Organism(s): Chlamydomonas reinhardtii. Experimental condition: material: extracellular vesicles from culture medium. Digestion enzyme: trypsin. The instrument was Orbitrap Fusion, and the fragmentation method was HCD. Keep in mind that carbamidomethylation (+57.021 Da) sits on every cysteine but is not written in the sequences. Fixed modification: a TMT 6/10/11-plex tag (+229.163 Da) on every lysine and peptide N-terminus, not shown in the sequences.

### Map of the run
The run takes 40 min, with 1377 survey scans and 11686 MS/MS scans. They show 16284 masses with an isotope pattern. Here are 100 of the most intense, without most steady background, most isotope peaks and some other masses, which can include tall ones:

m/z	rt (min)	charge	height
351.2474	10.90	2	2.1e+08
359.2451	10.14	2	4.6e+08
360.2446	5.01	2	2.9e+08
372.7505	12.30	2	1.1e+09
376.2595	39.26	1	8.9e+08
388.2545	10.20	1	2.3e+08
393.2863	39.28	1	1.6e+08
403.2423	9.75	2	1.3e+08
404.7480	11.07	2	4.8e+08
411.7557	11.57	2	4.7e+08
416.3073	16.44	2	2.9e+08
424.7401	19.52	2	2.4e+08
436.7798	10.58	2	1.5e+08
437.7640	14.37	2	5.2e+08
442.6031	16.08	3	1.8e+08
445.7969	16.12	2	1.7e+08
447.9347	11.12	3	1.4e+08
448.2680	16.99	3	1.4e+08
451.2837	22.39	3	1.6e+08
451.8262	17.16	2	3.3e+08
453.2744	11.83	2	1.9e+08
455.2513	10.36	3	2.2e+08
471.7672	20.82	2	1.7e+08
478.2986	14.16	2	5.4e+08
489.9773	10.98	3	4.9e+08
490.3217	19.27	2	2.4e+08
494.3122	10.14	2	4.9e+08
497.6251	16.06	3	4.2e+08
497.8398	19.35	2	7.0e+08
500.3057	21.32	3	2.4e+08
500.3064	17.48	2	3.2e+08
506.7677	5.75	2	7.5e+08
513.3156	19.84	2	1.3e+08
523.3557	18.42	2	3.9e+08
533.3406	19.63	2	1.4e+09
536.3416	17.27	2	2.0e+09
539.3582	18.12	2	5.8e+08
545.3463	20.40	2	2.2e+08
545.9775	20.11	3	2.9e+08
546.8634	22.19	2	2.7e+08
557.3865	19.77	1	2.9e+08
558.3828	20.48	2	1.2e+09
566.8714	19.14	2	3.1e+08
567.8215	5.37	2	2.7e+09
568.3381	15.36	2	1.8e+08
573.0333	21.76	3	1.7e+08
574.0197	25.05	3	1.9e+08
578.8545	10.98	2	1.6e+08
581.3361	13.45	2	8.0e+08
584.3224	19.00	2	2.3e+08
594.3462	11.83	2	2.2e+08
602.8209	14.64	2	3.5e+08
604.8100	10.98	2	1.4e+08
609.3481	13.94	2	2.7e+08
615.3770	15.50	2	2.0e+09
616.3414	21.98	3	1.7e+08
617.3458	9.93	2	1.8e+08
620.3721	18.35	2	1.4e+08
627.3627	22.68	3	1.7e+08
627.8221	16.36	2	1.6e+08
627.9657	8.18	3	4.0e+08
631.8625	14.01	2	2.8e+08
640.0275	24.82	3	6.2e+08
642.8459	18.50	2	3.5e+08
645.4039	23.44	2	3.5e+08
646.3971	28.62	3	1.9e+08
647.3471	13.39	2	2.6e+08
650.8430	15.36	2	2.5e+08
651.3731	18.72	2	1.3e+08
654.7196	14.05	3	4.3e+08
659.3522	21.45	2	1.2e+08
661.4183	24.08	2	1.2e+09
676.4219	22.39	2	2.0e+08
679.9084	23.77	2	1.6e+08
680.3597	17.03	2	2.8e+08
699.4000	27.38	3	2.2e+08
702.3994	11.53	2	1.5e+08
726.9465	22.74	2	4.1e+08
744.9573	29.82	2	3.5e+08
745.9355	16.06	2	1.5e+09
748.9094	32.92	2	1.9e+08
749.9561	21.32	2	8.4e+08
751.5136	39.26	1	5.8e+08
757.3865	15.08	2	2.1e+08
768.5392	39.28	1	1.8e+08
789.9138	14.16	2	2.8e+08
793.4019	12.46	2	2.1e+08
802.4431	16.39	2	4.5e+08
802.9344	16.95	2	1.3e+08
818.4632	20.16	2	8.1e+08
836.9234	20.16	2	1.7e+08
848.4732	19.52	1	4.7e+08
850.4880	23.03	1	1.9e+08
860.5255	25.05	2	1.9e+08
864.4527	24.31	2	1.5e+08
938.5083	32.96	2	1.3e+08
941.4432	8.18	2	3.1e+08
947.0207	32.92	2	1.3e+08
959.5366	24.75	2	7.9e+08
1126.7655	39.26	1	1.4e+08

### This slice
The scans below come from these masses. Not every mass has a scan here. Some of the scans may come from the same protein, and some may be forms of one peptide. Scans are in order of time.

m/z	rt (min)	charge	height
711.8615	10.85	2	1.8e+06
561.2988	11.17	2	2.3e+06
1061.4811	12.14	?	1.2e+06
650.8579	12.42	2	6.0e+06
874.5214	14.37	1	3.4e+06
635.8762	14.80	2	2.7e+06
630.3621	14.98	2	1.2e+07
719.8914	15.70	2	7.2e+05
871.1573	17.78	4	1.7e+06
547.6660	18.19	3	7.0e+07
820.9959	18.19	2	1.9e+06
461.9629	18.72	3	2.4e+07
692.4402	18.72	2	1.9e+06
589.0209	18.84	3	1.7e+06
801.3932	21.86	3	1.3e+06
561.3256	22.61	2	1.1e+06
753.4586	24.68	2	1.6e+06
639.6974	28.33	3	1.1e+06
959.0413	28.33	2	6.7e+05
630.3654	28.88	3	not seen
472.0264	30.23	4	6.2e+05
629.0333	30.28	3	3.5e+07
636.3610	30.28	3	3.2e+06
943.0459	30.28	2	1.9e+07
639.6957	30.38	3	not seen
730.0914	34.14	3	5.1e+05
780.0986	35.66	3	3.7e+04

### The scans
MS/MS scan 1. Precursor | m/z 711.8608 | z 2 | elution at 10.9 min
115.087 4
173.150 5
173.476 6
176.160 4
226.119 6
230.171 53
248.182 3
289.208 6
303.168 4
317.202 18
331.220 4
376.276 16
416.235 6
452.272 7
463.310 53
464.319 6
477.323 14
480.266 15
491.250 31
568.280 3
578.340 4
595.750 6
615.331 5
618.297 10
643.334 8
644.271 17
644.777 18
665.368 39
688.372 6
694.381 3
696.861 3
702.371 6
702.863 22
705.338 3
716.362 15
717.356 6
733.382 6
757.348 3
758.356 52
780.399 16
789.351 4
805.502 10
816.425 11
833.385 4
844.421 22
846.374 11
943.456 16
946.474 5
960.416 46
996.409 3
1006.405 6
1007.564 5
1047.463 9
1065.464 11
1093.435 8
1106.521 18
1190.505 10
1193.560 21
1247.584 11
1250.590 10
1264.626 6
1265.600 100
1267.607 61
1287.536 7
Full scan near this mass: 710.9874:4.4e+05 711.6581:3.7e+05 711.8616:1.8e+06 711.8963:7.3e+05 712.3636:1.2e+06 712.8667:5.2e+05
Proposed peptides:
1. SYYDSDSK (prob. 0.99)
From: Cullin family profile domain-containing protein (CHLRE_17g734400v5, A0A2K3CR94)
Explained peaks:
376.276	y1
463.310	y2
578.340	y3
665.368	y4
780.399	y5
943.456	y6
1106.521	y7
317.202	b1
480.266	b2
643.334	b3
758.356	b4
960.416	b6
289.208	a1
452.272	a2
615.331	a3
702.863	precursor-18^2+
230.171	cleaved tag

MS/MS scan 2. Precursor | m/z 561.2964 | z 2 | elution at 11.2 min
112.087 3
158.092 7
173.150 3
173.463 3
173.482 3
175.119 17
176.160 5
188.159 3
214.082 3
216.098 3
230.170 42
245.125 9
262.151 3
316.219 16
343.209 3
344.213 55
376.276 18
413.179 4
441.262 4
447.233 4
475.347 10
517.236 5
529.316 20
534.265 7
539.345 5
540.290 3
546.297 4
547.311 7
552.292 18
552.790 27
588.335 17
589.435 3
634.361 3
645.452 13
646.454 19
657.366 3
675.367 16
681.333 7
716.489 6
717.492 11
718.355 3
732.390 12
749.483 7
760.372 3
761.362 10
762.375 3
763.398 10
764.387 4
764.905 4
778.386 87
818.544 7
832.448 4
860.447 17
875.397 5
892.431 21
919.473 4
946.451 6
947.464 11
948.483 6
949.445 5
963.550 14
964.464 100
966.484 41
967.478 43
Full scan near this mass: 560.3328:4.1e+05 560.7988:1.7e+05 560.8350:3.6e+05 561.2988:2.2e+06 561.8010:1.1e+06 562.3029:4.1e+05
Proposed peptides:
1. NPFSGQSR (prob. 0.90)
From: RRM domain-containing protein (CHLRE_13g602850v5, A0A2K3D171)
Explained peaks:
175.119	y1
262.151	y2
447.233	y4
534.265	y5
681.333	y6
778.386	y7
344.213	b1
588.335	b3
675.367	b4
732.390	b5
860.447	b6
158.092	y1-17
245.125	y2-17
517.236	y5-17
760.372	y7-18
761.362	y7-17
316.219	a1
832.448	a6
552.292	precursor-18^2+
552.790	precursor-17^2+
216.098	int(QS)
112.087	imm(R-17)
230.170	cleaved tag

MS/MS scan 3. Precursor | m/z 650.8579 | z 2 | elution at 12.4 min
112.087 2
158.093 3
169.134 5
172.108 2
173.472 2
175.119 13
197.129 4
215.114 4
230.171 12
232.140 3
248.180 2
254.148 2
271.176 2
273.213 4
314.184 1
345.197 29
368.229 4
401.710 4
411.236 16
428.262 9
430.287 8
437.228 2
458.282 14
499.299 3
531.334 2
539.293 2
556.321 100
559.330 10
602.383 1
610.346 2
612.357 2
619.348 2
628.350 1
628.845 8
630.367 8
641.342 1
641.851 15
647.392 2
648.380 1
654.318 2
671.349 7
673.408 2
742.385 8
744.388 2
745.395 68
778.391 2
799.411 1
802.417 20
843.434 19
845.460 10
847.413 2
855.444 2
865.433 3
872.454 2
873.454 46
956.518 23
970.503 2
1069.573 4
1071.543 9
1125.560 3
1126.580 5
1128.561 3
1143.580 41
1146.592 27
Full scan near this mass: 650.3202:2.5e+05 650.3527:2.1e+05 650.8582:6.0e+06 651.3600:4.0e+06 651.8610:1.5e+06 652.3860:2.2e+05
Proposed peptides:
1. DITADGAPVGR (prob. 0.99)
From: Peptidyl-prolyl cis-trans isomerase (CHLRE_01g002300v5, A8JD64)
Explained peaks:
175.119	y1
232.140	y2
428.262	y4
499.299	y5
556.321	y6
671.349	y7
742.385	y8
843.434	y9
956.518	y10
345.197	b1
458.282	b2
559.330	b3
630.367	b4
745.395	b5
802.417	b6
873.454	b7
970.503	b8
1069.573	b9
158.093	y1-17
215.114	y2-17
314.184	y3-17
411.236	y4-17
539.293	y6-17
654.318	y7-17
612.357	b4-18
855.444	b7-18
430.287	a2
531.334	a3
845.460	a7
641.851	precursor-18^2+
169.134	int(PV-28)
197.129	int(PV)
254.148	int(PVG)
112.087	imm(R-17)
230.171	cleaved tag

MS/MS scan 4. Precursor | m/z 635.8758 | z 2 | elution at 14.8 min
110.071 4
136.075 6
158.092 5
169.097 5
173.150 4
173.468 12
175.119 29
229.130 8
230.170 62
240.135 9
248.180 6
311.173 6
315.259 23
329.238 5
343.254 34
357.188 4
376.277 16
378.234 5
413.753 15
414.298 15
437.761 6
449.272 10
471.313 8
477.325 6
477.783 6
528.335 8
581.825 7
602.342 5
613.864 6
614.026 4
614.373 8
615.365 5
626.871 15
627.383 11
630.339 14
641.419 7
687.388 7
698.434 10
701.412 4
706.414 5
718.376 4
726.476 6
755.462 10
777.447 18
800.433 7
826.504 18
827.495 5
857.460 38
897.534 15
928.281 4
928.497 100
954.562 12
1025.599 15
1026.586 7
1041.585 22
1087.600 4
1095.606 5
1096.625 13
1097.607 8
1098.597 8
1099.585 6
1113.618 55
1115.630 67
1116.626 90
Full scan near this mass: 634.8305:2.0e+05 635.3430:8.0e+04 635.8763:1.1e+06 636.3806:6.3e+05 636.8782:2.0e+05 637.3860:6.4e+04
Proposed peptides:
1. IAGGLGGAAGAAR (prob. 0.99)
From: Tyrosine specific protein phosphatases domain-containing protein (CHLRE_07g325724v5, A0A2K3DJD8)
Explained peaks:
175.119	y1
630.339	y8
800.433	y10
857.460	y11
928.497	y12
343.254	b1
414.298	b2
471.313	b3
528.335	b4
641.419	b5
698.434	b6
755.462	b7
826.504	b8
897.534	b9
954.562	b10
1025.599	b11
1096.625	b12
158.092	y1-17
229.130	y2-17
357.188	y4-17
315.259	a1
626.871	precursor-18^2+
230.170	cleaved tag

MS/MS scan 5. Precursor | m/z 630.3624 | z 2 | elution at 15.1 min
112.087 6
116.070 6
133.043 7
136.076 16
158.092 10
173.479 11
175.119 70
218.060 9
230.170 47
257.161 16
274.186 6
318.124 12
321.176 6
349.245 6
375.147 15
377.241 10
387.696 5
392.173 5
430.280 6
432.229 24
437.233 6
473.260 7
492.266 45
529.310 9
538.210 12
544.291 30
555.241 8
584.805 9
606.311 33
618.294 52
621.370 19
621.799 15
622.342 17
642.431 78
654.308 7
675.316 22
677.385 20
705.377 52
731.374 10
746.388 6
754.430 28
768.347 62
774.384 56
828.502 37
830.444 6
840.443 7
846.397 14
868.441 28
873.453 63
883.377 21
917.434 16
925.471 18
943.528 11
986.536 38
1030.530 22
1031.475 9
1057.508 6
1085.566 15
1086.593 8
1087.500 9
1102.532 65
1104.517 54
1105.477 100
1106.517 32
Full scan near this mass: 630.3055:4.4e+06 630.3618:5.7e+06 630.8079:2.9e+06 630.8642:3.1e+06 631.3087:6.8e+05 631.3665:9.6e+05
Proposed peptides:
1. SDADGVVIVR (prob. 0.99)
From: Galactose oxidase-like Early set domain-containing protein (CHLRE_17g732350v5, A0A2K3CR29)
Explained peaks:
175.119	y1
274.186	y2
642.431	y6
828.502	y8
943.528	y9
432.229	b2
618.294	b4
675.316	b5
774.384	b6
873.453	b7
986.536	b8
158.092	y1-17
257.161	y2-17
746.388	a6
112.087	imm(R-17)
230.170	cleaved tag
Probably co-isolated: FDNVYGCR/2 at m/z 630.31, with y3 392.173, b2 492.266, b3 606.311, y5 654.308, b4 705.377, y6 768.347, b5 868.441, y7 883.377

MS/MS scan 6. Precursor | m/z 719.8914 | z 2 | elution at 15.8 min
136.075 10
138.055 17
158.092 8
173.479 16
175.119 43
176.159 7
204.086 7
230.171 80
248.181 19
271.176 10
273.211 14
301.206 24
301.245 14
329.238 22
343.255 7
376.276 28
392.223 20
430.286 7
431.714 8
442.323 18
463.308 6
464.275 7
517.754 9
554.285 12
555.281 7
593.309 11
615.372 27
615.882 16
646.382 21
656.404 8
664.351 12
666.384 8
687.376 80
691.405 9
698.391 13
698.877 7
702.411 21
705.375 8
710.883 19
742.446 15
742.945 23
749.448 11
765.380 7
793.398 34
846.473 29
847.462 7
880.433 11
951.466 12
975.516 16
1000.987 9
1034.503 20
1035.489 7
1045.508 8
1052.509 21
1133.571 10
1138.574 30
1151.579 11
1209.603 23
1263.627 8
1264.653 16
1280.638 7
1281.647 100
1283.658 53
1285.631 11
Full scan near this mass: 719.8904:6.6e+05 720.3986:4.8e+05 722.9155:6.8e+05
Proposed peptides:
1. AYEAESATVLR (prob. 0.99)
From: P-type Cu(+) transporter (CHLRE_11g467795v5, A0A2K3D835)
Explained peaks:
175.119	y1
646.382	y6
846.473	y8
975.516	y9
1138.574	y10
301.206	b1
464.275	b2
593.309	b3
664.351	b4
793.398	b5
880.433	b6
951.466	b7
1052.509	b8
1151.579	b9
1264.653	b10
158.092	y1-17
271.176	y2-17
1034.503	b8-18
1133.571	b9-18
273.211	a1
710.883	precursor-18^2+
136.075	imm(Y)
230.171	cleaved tag

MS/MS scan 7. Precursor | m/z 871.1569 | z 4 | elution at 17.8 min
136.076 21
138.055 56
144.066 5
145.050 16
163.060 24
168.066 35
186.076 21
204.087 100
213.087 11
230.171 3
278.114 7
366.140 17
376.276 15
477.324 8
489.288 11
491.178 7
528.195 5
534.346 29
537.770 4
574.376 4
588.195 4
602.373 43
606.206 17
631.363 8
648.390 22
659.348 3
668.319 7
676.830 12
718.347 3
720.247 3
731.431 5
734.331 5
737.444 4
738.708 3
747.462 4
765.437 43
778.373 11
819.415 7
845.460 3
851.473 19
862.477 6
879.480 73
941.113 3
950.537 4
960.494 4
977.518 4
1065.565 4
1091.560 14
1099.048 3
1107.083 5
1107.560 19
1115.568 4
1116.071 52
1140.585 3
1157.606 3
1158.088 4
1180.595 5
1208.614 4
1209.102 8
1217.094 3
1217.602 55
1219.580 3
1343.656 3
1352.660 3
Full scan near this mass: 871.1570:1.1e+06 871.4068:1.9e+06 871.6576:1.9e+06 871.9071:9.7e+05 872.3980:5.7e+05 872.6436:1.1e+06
Proposed peptides: no reliable match

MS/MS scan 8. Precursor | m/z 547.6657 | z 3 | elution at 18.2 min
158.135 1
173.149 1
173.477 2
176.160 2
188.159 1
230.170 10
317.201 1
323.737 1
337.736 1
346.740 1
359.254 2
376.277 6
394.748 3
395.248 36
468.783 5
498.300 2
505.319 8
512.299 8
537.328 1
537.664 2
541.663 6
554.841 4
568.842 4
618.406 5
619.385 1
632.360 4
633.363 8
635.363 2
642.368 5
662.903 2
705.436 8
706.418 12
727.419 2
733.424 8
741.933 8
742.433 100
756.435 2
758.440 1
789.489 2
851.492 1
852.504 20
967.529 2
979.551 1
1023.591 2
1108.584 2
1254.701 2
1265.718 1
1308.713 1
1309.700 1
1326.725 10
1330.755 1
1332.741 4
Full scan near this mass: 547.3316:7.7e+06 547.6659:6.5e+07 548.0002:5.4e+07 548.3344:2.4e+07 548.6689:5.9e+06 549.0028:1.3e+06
Proposed peptides:
1. SKDFSIEK (prob. 0.99)
From: Uncharacterized protein (CHLRE_01g002500v5, A0A2K3E4T1)
Explained peaks:
376.277	y1
505.319	y2
618.406	y3
705.436	y4
852.504	y5
967.529	y6
662.903	y7^2+
317.201	b1
337.736	b2^2+
789.489	b3
395.248	b3^2+
468.783	b4^2+
1023.591	b5
512.299	b5^2+
568.842	b6^2+
1265.718	b7
633.363	b7^2+
359.254	y1-17
541.663	precursor-18^3+
230.170	cleaved tag

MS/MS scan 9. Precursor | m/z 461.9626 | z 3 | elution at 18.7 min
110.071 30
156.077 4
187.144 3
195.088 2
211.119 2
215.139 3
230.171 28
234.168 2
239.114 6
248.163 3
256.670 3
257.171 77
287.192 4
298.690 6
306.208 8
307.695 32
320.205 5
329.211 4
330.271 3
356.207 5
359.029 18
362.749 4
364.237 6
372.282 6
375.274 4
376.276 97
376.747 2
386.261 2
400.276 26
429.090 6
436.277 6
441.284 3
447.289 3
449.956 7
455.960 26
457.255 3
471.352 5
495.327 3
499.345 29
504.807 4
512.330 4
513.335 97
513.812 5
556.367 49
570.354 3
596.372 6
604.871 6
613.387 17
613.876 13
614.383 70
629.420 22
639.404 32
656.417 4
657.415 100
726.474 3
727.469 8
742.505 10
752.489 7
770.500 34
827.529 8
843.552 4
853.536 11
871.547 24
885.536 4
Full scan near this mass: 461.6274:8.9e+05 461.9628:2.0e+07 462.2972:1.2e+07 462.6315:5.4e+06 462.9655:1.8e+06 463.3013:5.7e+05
Proposed peptides:
1. GLVGTLTHK (prob. 0.99)
From: Uncharacterized protein (CHLRE_01g002500v5, A0A2K3E4T1)
Explained peaks:
376.276	y1
513.335	y2
257.171	y2^2+
614.383	y3
307.695	y3^2+
727.469	y4
364.237	y4^2+
885.536	y6
287.192	b1
400.276	b2
499.345	b3
556.367	b4
657.415	b5
770.500	b6
871.547	b7
504.807	b8^2+
495.327	y2-18
596.372	y3-18
298.690	y3-18^2+
639.404	b5-18
752.489	b6-18
853.536	b7-18
372.282	a2
471.352	a3
629.420	a5
742.505	a6
843.552	a7
455.960	precursor-18^3+
187.144	int(TL-28)
211.119	int(TH-28)
215.139	int(TL)
239.114	int(TH)
110.071	imm(H)
230.171	cleaved tag

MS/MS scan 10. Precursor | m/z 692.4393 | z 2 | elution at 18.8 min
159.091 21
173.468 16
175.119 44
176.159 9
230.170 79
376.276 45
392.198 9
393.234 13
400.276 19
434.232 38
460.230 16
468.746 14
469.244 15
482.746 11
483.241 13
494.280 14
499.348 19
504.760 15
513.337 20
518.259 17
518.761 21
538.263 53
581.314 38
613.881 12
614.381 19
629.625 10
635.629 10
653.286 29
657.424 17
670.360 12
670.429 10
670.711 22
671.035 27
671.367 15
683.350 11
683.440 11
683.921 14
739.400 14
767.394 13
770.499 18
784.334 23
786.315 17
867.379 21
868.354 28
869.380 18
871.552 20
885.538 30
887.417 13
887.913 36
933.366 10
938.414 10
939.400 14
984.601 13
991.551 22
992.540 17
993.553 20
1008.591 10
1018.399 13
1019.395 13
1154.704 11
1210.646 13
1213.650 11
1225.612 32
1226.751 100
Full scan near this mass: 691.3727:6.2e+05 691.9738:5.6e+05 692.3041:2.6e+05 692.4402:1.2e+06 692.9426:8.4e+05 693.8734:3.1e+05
Same neutral mass as scan 9, in a different charge state and at about the same time. The peaks in common include that scan's b3, b5, b6, b7, y1, y2, y3 and y6.
Proposed peptides:
1. GLVGTLTHK (prob. 0.99)
From: Uncharacterized protein (CHLRE_01g002500v5, A0A2K3E4T1)
Explained peaks:
376.276	y1
513.337	y2
614.381	y3
885.538	y6
984.601	y7
400.276	b2
499.348	b3
657.424	b5
770.499	b6
871.552	b7
1008.591	b8
683.440	precursor-18^2+
683.921	precursor-17^2+
230.170	cleaved tag

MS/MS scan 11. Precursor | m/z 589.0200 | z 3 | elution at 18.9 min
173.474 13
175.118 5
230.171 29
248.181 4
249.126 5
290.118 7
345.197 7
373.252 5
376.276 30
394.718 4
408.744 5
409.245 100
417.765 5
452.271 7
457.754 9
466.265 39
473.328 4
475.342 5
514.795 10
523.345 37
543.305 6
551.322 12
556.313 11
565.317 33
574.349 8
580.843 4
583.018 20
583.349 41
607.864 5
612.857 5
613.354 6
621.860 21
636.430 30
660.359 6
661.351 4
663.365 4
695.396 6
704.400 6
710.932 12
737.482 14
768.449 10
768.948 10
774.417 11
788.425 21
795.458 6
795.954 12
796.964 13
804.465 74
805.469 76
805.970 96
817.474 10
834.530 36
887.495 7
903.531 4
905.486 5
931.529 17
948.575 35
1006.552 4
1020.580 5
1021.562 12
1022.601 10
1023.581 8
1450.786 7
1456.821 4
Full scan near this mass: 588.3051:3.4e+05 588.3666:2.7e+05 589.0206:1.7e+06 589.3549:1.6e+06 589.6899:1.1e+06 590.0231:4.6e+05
Proposed peptides:
1. DKDNPTLFK (prob. 0.99)
From: Cullin family profile domain-containing protein (CHLRE_17g734400v5, A0A2K3CR94)
Explained peaks:
376.276	y1
523.345	y2
636.430	y3
737.482	y4
834.530	y5
417.765	y5^2+
948.575	y6
710.932	y8^2+
345.197	b1
409.245	b3^2+
931.529	b4
466.265	b4^2+
514.795	b5^2+
565.317	b6^2+
621.860	b7^2+
695.396	b8^2+
457.754	b4-17^2+
556.313	b6-18^2+
612.857	b7-18^2+
903.531	a4
583.018	precursor-18^3+
583.349	precursor-17^3+
230.171	cleaved tag
613.354	b7-18^2+ isotope

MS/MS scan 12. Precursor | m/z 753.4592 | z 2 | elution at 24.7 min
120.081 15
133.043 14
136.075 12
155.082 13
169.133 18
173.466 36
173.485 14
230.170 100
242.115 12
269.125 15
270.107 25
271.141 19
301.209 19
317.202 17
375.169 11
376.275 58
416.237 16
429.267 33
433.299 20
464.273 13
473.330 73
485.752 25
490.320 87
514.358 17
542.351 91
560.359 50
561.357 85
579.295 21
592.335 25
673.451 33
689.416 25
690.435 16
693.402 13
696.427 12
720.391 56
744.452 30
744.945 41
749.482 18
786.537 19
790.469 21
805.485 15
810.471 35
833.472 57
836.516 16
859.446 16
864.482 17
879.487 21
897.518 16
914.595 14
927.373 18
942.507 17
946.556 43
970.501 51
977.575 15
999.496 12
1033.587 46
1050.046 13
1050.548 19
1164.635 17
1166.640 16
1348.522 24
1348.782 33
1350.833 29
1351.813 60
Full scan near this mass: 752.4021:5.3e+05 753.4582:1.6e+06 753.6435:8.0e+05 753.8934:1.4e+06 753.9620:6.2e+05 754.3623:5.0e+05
Proposed peptides:
1. SFQQIISPK (prob. 0.99)
From: Rhodanese domain-containing protein (CHLRE_06g271200v5, A0A2K3DNE4)
Explained peaks:
376.275	y1
473.330	y2
560.359	y3
673.451	y4
786.537	y5
914.595	y6
317.202	b1
464.273	b2
592.335	b3
720.391	b4
833.472	b5
946.556	b6
1033.587	b7
542.351	y3-18
744.452	precursor-18^2+
744.945	precursor-17^2+
120.081	imm(F)
230.170	cleaved tag

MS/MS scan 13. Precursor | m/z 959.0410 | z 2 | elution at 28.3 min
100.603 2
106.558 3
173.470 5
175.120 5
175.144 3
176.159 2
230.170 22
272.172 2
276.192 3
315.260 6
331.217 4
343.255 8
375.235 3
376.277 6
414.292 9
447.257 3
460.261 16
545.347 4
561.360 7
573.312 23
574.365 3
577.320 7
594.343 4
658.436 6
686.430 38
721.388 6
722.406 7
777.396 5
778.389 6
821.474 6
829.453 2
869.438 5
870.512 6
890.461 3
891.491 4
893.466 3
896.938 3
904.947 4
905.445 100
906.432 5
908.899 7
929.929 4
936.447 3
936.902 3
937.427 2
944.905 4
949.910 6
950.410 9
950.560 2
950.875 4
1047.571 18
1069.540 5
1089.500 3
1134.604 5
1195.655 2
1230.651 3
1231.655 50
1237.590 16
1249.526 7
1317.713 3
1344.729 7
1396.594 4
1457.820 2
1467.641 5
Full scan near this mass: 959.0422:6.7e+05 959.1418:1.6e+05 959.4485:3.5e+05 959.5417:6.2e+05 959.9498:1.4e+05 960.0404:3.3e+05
Proposed peptides:
1. TELLPSPEVQW[+31.9898]K (prob. 0.90)
From: Uncharacterized protein (CHLRE_01g002500v5, A0A2K3E4T1)
Explained peaks:
376.277	y1
594.343	y2
722.406	y3
821.474	y4
1047.571	y6
1134.604	y7
1231.655	y8
1344.729	y9
1457.820	y10
331.217	b1
460.261	b2
686.430	b4
870.512	b6
577.320	y2-17
545.347	a3
658.436	a4
230.170	cleaved tag

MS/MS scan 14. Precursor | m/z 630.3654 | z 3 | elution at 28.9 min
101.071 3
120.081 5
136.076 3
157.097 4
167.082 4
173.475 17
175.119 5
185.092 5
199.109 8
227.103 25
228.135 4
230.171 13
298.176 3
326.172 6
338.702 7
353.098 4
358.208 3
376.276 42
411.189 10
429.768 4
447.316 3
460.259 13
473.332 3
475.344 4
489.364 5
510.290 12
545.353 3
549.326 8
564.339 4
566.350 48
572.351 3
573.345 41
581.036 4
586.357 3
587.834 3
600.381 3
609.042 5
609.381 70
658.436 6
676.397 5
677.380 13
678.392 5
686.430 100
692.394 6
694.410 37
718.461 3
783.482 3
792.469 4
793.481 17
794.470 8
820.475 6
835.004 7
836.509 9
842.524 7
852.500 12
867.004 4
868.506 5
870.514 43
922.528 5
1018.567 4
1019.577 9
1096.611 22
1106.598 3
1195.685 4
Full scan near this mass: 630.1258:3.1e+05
Relative to scan 13, the neutral mass is about 27.99 Da lighter. Shared peaks include scan 13's b2, b4, b6 and y1. Moved by the same mass: that scan's y2 to 566.350, y3 to 694.410, y4 to 793.481, y6 to 1019.577, y7 to 1106.598.
Proposed peptides:
1. TELLPSPEVQW[+3.9949]K (prob. 0.90)
From: Uncharacterized protein (CHLRE_01g002500v5, A0A2K3E4T1)
Explained peaks:
376.276	y1
566.350	y2
694.410	y3
793.481	y4
922.528	y5
1019.577	y6
510.290	y6^2+
1106.598	y7
460.259	b2
573.345	b3
686.430	b4
783.482	b5
870.514	b6
1096.611	b8
1195.685	b9
549.326	y2-17
676.397	y3-18
677.380	y3-17
852.500	b6-18
545.353	a3
658.436	a4
842.524	a6
157.097	int(PS-28)
167.082	int(PS-18)
185.092	int(PS)
199.109	int(PE-28)
227.103	int(PE)
228.135	int(VQ)
298.176	int(LPS)
326.172	int(PEV)
411.189	int(PSPE)
101.071	imm(Q)
230.171	cleaved tag

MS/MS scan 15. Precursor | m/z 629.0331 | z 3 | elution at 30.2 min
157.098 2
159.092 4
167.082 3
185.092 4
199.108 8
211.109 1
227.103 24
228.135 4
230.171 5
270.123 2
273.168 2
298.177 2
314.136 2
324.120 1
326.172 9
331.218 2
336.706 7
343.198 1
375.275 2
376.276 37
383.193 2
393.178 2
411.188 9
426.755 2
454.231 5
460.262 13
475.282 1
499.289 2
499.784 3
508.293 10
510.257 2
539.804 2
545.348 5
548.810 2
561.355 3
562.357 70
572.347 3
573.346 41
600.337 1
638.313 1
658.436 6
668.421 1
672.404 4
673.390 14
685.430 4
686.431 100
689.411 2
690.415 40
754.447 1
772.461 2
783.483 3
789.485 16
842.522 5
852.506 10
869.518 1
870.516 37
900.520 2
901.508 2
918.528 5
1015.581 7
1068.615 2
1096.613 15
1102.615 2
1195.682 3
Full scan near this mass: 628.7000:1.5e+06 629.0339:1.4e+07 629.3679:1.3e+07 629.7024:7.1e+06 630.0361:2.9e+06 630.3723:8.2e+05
Against scan 14, the neutral mass is about 4.00 Da lighter. The peaks in common include scan 14's b2, b3, b4, b5, b6, b8, b9 and y1. Moved by the same mass: that scan's y2 to 562.357, y3 to 690.415, y4 to 789.485, y5 to 918.528, y6 to 1015.581.
Proposed peptides:
1. TELLPSPEVQWK (prob. 0.99)
From: Uncharacterized protein (CHLRE_01g002500v5, A0A2K3E4T1)
Explained peaks:
376.276	y1
562.357	y2
690.415	y3
789.485	y4
918.528	y5
1015.581	y6
508.293	y6^2+
1102.615	y7
600.337	y8^2+
331.218	b1
460.262	b2
573.346	b3
686.431	b4
783.483	b5
870.516	b6
1096.613	b8
1195.682	b9
273.168	y2-17^2+
672.404	y3-18
673.390	y3-17
772.461	y4-17
900.520	y5-18
901.508	y5-17
499.289	y6-18^2+
499.784	y6-17^2+
668.421	b4-18
852.506	b6-18
545.348	a3
658.436	a4
842.522	a6
1068.615	a8
157.098	int(PS-28)
167.082	int(PS-18)
185.092	int(PS)
199.108	int(PE-28)
227.103	int(PE)
228.135	int(VQ)
298.177	int(LPS)
314.136	int(SPE)
326.172	int(PEV)
411.188	int(PSPE)
454.231	int(PEVQ)
510.257	int(PSPEV)
638.313	int(PSPEVQ)
159.092	imm(W)
230.171	cleaved tag

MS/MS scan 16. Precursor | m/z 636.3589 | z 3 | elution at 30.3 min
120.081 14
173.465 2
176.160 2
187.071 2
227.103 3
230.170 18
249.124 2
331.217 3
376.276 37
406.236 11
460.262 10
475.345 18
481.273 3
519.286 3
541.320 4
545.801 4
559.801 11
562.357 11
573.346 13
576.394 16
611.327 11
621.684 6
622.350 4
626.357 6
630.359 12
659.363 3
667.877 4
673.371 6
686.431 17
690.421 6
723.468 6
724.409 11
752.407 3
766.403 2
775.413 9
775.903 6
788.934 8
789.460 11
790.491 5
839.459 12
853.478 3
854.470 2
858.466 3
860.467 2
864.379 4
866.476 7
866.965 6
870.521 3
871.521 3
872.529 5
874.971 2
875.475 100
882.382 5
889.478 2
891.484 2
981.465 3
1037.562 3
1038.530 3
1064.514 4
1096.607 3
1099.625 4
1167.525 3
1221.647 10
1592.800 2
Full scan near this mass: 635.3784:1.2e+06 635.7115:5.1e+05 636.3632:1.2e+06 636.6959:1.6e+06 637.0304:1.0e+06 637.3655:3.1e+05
Proposed peptides: no confident match

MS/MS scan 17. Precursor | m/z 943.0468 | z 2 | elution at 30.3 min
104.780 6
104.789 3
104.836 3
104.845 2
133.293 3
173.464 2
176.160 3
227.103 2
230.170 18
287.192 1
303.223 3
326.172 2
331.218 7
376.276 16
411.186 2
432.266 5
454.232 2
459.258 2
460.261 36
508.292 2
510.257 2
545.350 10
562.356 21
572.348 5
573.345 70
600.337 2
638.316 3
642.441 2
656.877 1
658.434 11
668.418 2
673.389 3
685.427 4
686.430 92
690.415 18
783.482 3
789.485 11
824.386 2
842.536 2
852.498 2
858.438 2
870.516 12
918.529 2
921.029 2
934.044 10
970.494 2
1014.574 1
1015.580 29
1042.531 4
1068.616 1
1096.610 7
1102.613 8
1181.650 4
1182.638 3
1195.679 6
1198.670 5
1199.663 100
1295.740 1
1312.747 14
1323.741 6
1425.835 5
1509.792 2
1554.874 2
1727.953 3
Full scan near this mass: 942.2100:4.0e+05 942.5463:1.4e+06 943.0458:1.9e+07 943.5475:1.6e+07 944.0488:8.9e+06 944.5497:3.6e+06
The same neutral mass as scan 15, at another charge and at about the same time. Shared peaks include that scan's y2, y3, y4, y5, y6, y6^2+, y7 and y8^2+.
Proposed peptides:
1. TELLPSPEVQWK (prob. 0.99)
From: Uncharacterized protein (CHLRE_01g002500v5, A0A2K3E4T1)
Explained peaks:
376.276	y1
562.356	y2
690.415	y3
789.485	y4
918.529	y5
1015.580	y6
508.292	y6^2+
1102.613	y7
1199.663	y8
600.337	y8^2+
1312.747	y9
656.877	y9^2+
1425.835	y10
1554.874	y11
331.218	b1
460.261	b2
573.345	b3
686.430	b4
783.482	b5
870.516	b6
1096.610	b8
1195.679	b9
1323.741	b10
673.389	y3-17
1181.650	y8-18
1182.638	y8-17
668.418	b4-18
852.498	b6-18
303.223	a1
432.266	a2
545.350	a3
658.434	a4
1068.616	a8
1295.740	a10
934.044	precursor-18^2+
227.103	int(PE)
326.172	int(PEV)
411.186	int(PSPE)
454.232	int(PEVQ)
510.257	int(PSPEV)
638.316	int(PSPEVQ)
230.170	cleaved tag

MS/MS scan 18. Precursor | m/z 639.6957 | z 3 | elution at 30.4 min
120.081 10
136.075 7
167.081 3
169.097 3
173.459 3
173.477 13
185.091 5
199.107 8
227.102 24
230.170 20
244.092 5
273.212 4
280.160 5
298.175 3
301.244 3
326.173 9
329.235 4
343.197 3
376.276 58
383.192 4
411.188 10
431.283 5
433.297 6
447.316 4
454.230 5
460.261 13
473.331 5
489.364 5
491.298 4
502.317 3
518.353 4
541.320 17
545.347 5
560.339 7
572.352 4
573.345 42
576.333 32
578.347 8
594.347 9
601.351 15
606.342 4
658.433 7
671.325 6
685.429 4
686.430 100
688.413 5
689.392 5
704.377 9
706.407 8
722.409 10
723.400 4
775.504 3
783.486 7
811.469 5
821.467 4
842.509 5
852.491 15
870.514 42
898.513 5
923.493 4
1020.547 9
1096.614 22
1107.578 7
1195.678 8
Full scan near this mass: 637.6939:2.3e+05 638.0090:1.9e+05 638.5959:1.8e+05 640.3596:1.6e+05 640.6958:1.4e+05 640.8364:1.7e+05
The same neutral mass as scan 13, at another charge, but 2 min later. Recurring here: that scan's b2, b4, b6, y1, y2, y3 and y4.
Proposed peptides:
1. TELLPSPEVQW[+31.9898]K (prob. 0.90)
From: Uncharacterized protein (CHLRE_01g002500v5, A0A2K3E4T1)
Explained peaks:
376.276	y1
594.347	y2
722.409	y3
821.467	y4
460.261	b2
573.345	b3
686.430	b4
783.486	b5
870.514	b6
1096.614	b8
1195.678	b9
576.333	y2-18
545.347	a3
658.433	a4
167.081	int(PS-18)
185.091	int(PS)
199.107	int(PE-28)
227.102	int(PE)
298.175	int(LPS)
326.173	int(PEV)
411.188	int(PSPE)
454.230	int(PEVQ)
230.170	cleaved tag

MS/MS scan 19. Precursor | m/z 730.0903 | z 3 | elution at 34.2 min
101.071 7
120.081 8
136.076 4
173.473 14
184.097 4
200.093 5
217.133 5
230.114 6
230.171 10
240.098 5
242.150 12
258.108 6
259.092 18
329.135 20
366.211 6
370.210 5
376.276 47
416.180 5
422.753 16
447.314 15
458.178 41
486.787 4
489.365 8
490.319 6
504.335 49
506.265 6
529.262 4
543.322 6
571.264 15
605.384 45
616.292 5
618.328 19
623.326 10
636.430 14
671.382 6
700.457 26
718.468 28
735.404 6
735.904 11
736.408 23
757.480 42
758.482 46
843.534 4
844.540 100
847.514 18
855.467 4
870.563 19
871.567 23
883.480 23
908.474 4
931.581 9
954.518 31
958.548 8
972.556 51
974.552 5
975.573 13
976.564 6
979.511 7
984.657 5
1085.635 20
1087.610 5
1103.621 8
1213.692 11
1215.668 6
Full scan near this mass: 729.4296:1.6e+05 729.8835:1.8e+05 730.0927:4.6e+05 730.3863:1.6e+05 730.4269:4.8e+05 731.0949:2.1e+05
Proposed peptides:
1. SATELIQLQQELTGAK (prob. 0.99)
From: Uncharacterized protein (CHLRE_12g525150v5, A0A2K3D4C3)
Explained peaks:
376.276	y1
447.314	y2
504.335	y3
605.384	y4
718.468	y5
847.514	y6
975.573	y7
1103.621	y8
618.328	b4
972.556	b7
1085.635	b8
1213.692	b9
700.457	y5-18
958.548	y7-17
543.322	y8-18^2+
230.114	int(TGA)
370.210	int(QLQ)
101.071	imm(Q)
230.171	cleaved tag

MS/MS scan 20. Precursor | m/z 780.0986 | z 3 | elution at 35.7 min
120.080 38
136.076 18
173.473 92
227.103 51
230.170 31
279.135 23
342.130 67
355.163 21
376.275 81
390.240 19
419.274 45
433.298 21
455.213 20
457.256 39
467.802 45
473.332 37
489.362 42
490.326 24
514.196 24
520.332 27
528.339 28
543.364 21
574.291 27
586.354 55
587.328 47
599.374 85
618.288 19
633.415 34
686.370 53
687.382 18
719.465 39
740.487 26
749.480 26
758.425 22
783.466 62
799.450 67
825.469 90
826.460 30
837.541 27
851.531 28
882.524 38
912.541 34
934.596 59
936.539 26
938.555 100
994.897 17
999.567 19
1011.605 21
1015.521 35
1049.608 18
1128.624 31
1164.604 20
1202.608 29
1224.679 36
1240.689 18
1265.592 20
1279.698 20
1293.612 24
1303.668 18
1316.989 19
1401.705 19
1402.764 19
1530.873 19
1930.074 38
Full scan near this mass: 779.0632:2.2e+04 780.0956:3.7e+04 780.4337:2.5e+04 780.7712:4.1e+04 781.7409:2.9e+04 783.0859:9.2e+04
Proposed peptides:
1. GAGLAPEIPEDLYFM[+15.9949]IK (prob. 0.99)
From: Small ribosomal subunit protein uS15 N-terminal domain-containing protein (CHLRE_07g331900v5, A8IGY1)
Explained peaks:
376.275	y1
489.362	y2
783.466	y4
528.339	b4
599.374	b5
825.469	b7
938.555	b8
719.465	y4-64
342.130	int(PED)
455.213	int(IPED)
120.080	imm(F)
136.076	imm(Y)
230.170	cleaved tag

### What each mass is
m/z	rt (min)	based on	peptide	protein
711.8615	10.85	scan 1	SYYDSDSK	Cullin family profile domain-containing protein (A0A2K3CR94)
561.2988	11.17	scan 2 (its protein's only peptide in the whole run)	NPFSGQSR	RRM domain-containing protein (A0A2K3D171) (rests on one peptide)
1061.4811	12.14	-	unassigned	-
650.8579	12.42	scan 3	DITADGAPVGR	Peptidyl-prolyl cis-trans isomerase (A8JD64)
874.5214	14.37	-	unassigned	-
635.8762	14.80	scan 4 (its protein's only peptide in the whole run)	IAGGLGGAAGAAR	Tyrosine specific protein phosphatases domain-containing protein (A0A2K3DJD8) (rests on one peptide)
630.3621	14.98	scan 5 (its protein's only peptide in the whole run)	SDADGVVIVR	Galactose oxidase-like Early set domain-containing protein (A0A2K3CR29) (rests on one peptide)
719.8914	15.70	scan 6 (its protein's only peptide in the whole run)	AYEAESATVLR	P-type Cu(+) transporter (A0A2K3D835) (rests on one peptide)
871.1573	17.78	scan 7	unassigned	-
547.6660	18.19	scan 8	SKDFSIEK	Uncharacterized protein (A0A2K3E4T1)
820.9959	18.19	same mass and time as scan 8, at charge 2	SKDFSIEK	Uncharacterized protein (A0A2K3E4T1)
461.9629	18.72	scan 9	GLVGTLTHK	Uncharacterized protein (A0A2K3E4T1)
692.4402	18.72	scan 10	GLVGTLTHK	Uncharacterized protein (A0A2K3E4T1)
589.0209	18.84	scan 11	DKDNPTLFK	Cullin family profile domain-containing protein (A0A2K3CR94)
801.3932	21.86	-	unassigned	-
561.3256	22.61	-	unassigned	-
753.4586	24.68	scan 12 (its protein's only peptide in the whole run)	SFQQIISPK	Rhodanese domain-containing protein (A0A2K3DNE4) (rests on one peptide)
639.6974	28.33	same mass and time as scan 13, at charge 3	TELLPSPEVQW[+31.9898]K	Uncharacterized protein (A0A2K3E4T1)
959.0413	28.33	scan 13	TELLPSPEVQW[+31.9898]K	Uncharacterized protein (A0A2K3E4T1)
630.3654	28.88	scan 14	TELLPSPEVQW[+3.9949]K	Uncharacterized protein (A0A2K3E4T1)
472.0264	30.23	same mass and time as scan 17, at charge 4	TELLPSPEVQWK	Uncharacterized protein (A0A2K3E4T1)
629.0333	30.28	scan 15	TELLPSPEVQWK	Uncharacterized protein (A0A2K3E4T1)
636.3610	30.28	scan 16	unassigned	-
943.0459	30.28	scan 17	TELLPSPEVQWK	Uncharacterized protein (A0A2K3E4T1)
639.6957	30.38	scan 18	TELLPSPEVQW[+31.9898]K	Uncharacterized protein (A0A2K3E4T1)
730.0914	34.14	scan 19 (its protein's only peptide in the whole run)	SATELIQLQQELTGAK	Uncharacterized protein (A0A2K3D4C3) (rests on one peptide)
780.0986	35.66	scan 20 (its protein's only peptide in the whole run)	GAGLAPEIPEDLYFM[+15.9949]IK	Small ribosomal subunit protein uS15 N-terminal domain-containing protein (A8IGY1) (rests on one peptide)

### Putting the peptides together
- Scans 1 and 11: 2 peptides of Cullin family profile domain-containing protein (CHLRE_17g734400v5, A0A2K3CR94). These scans cover residues 546-553 and 736-744 of its 747 residues.
- Scans 8, 9, 10, 13, 14, 15, 17 and 18: 3 peptides of Uncharacterized protein (CHLRE_01g002500v5, A0A2K3E4T1). These scans cover residues 59-66, 86-97 and 148-156 of its 243 residues.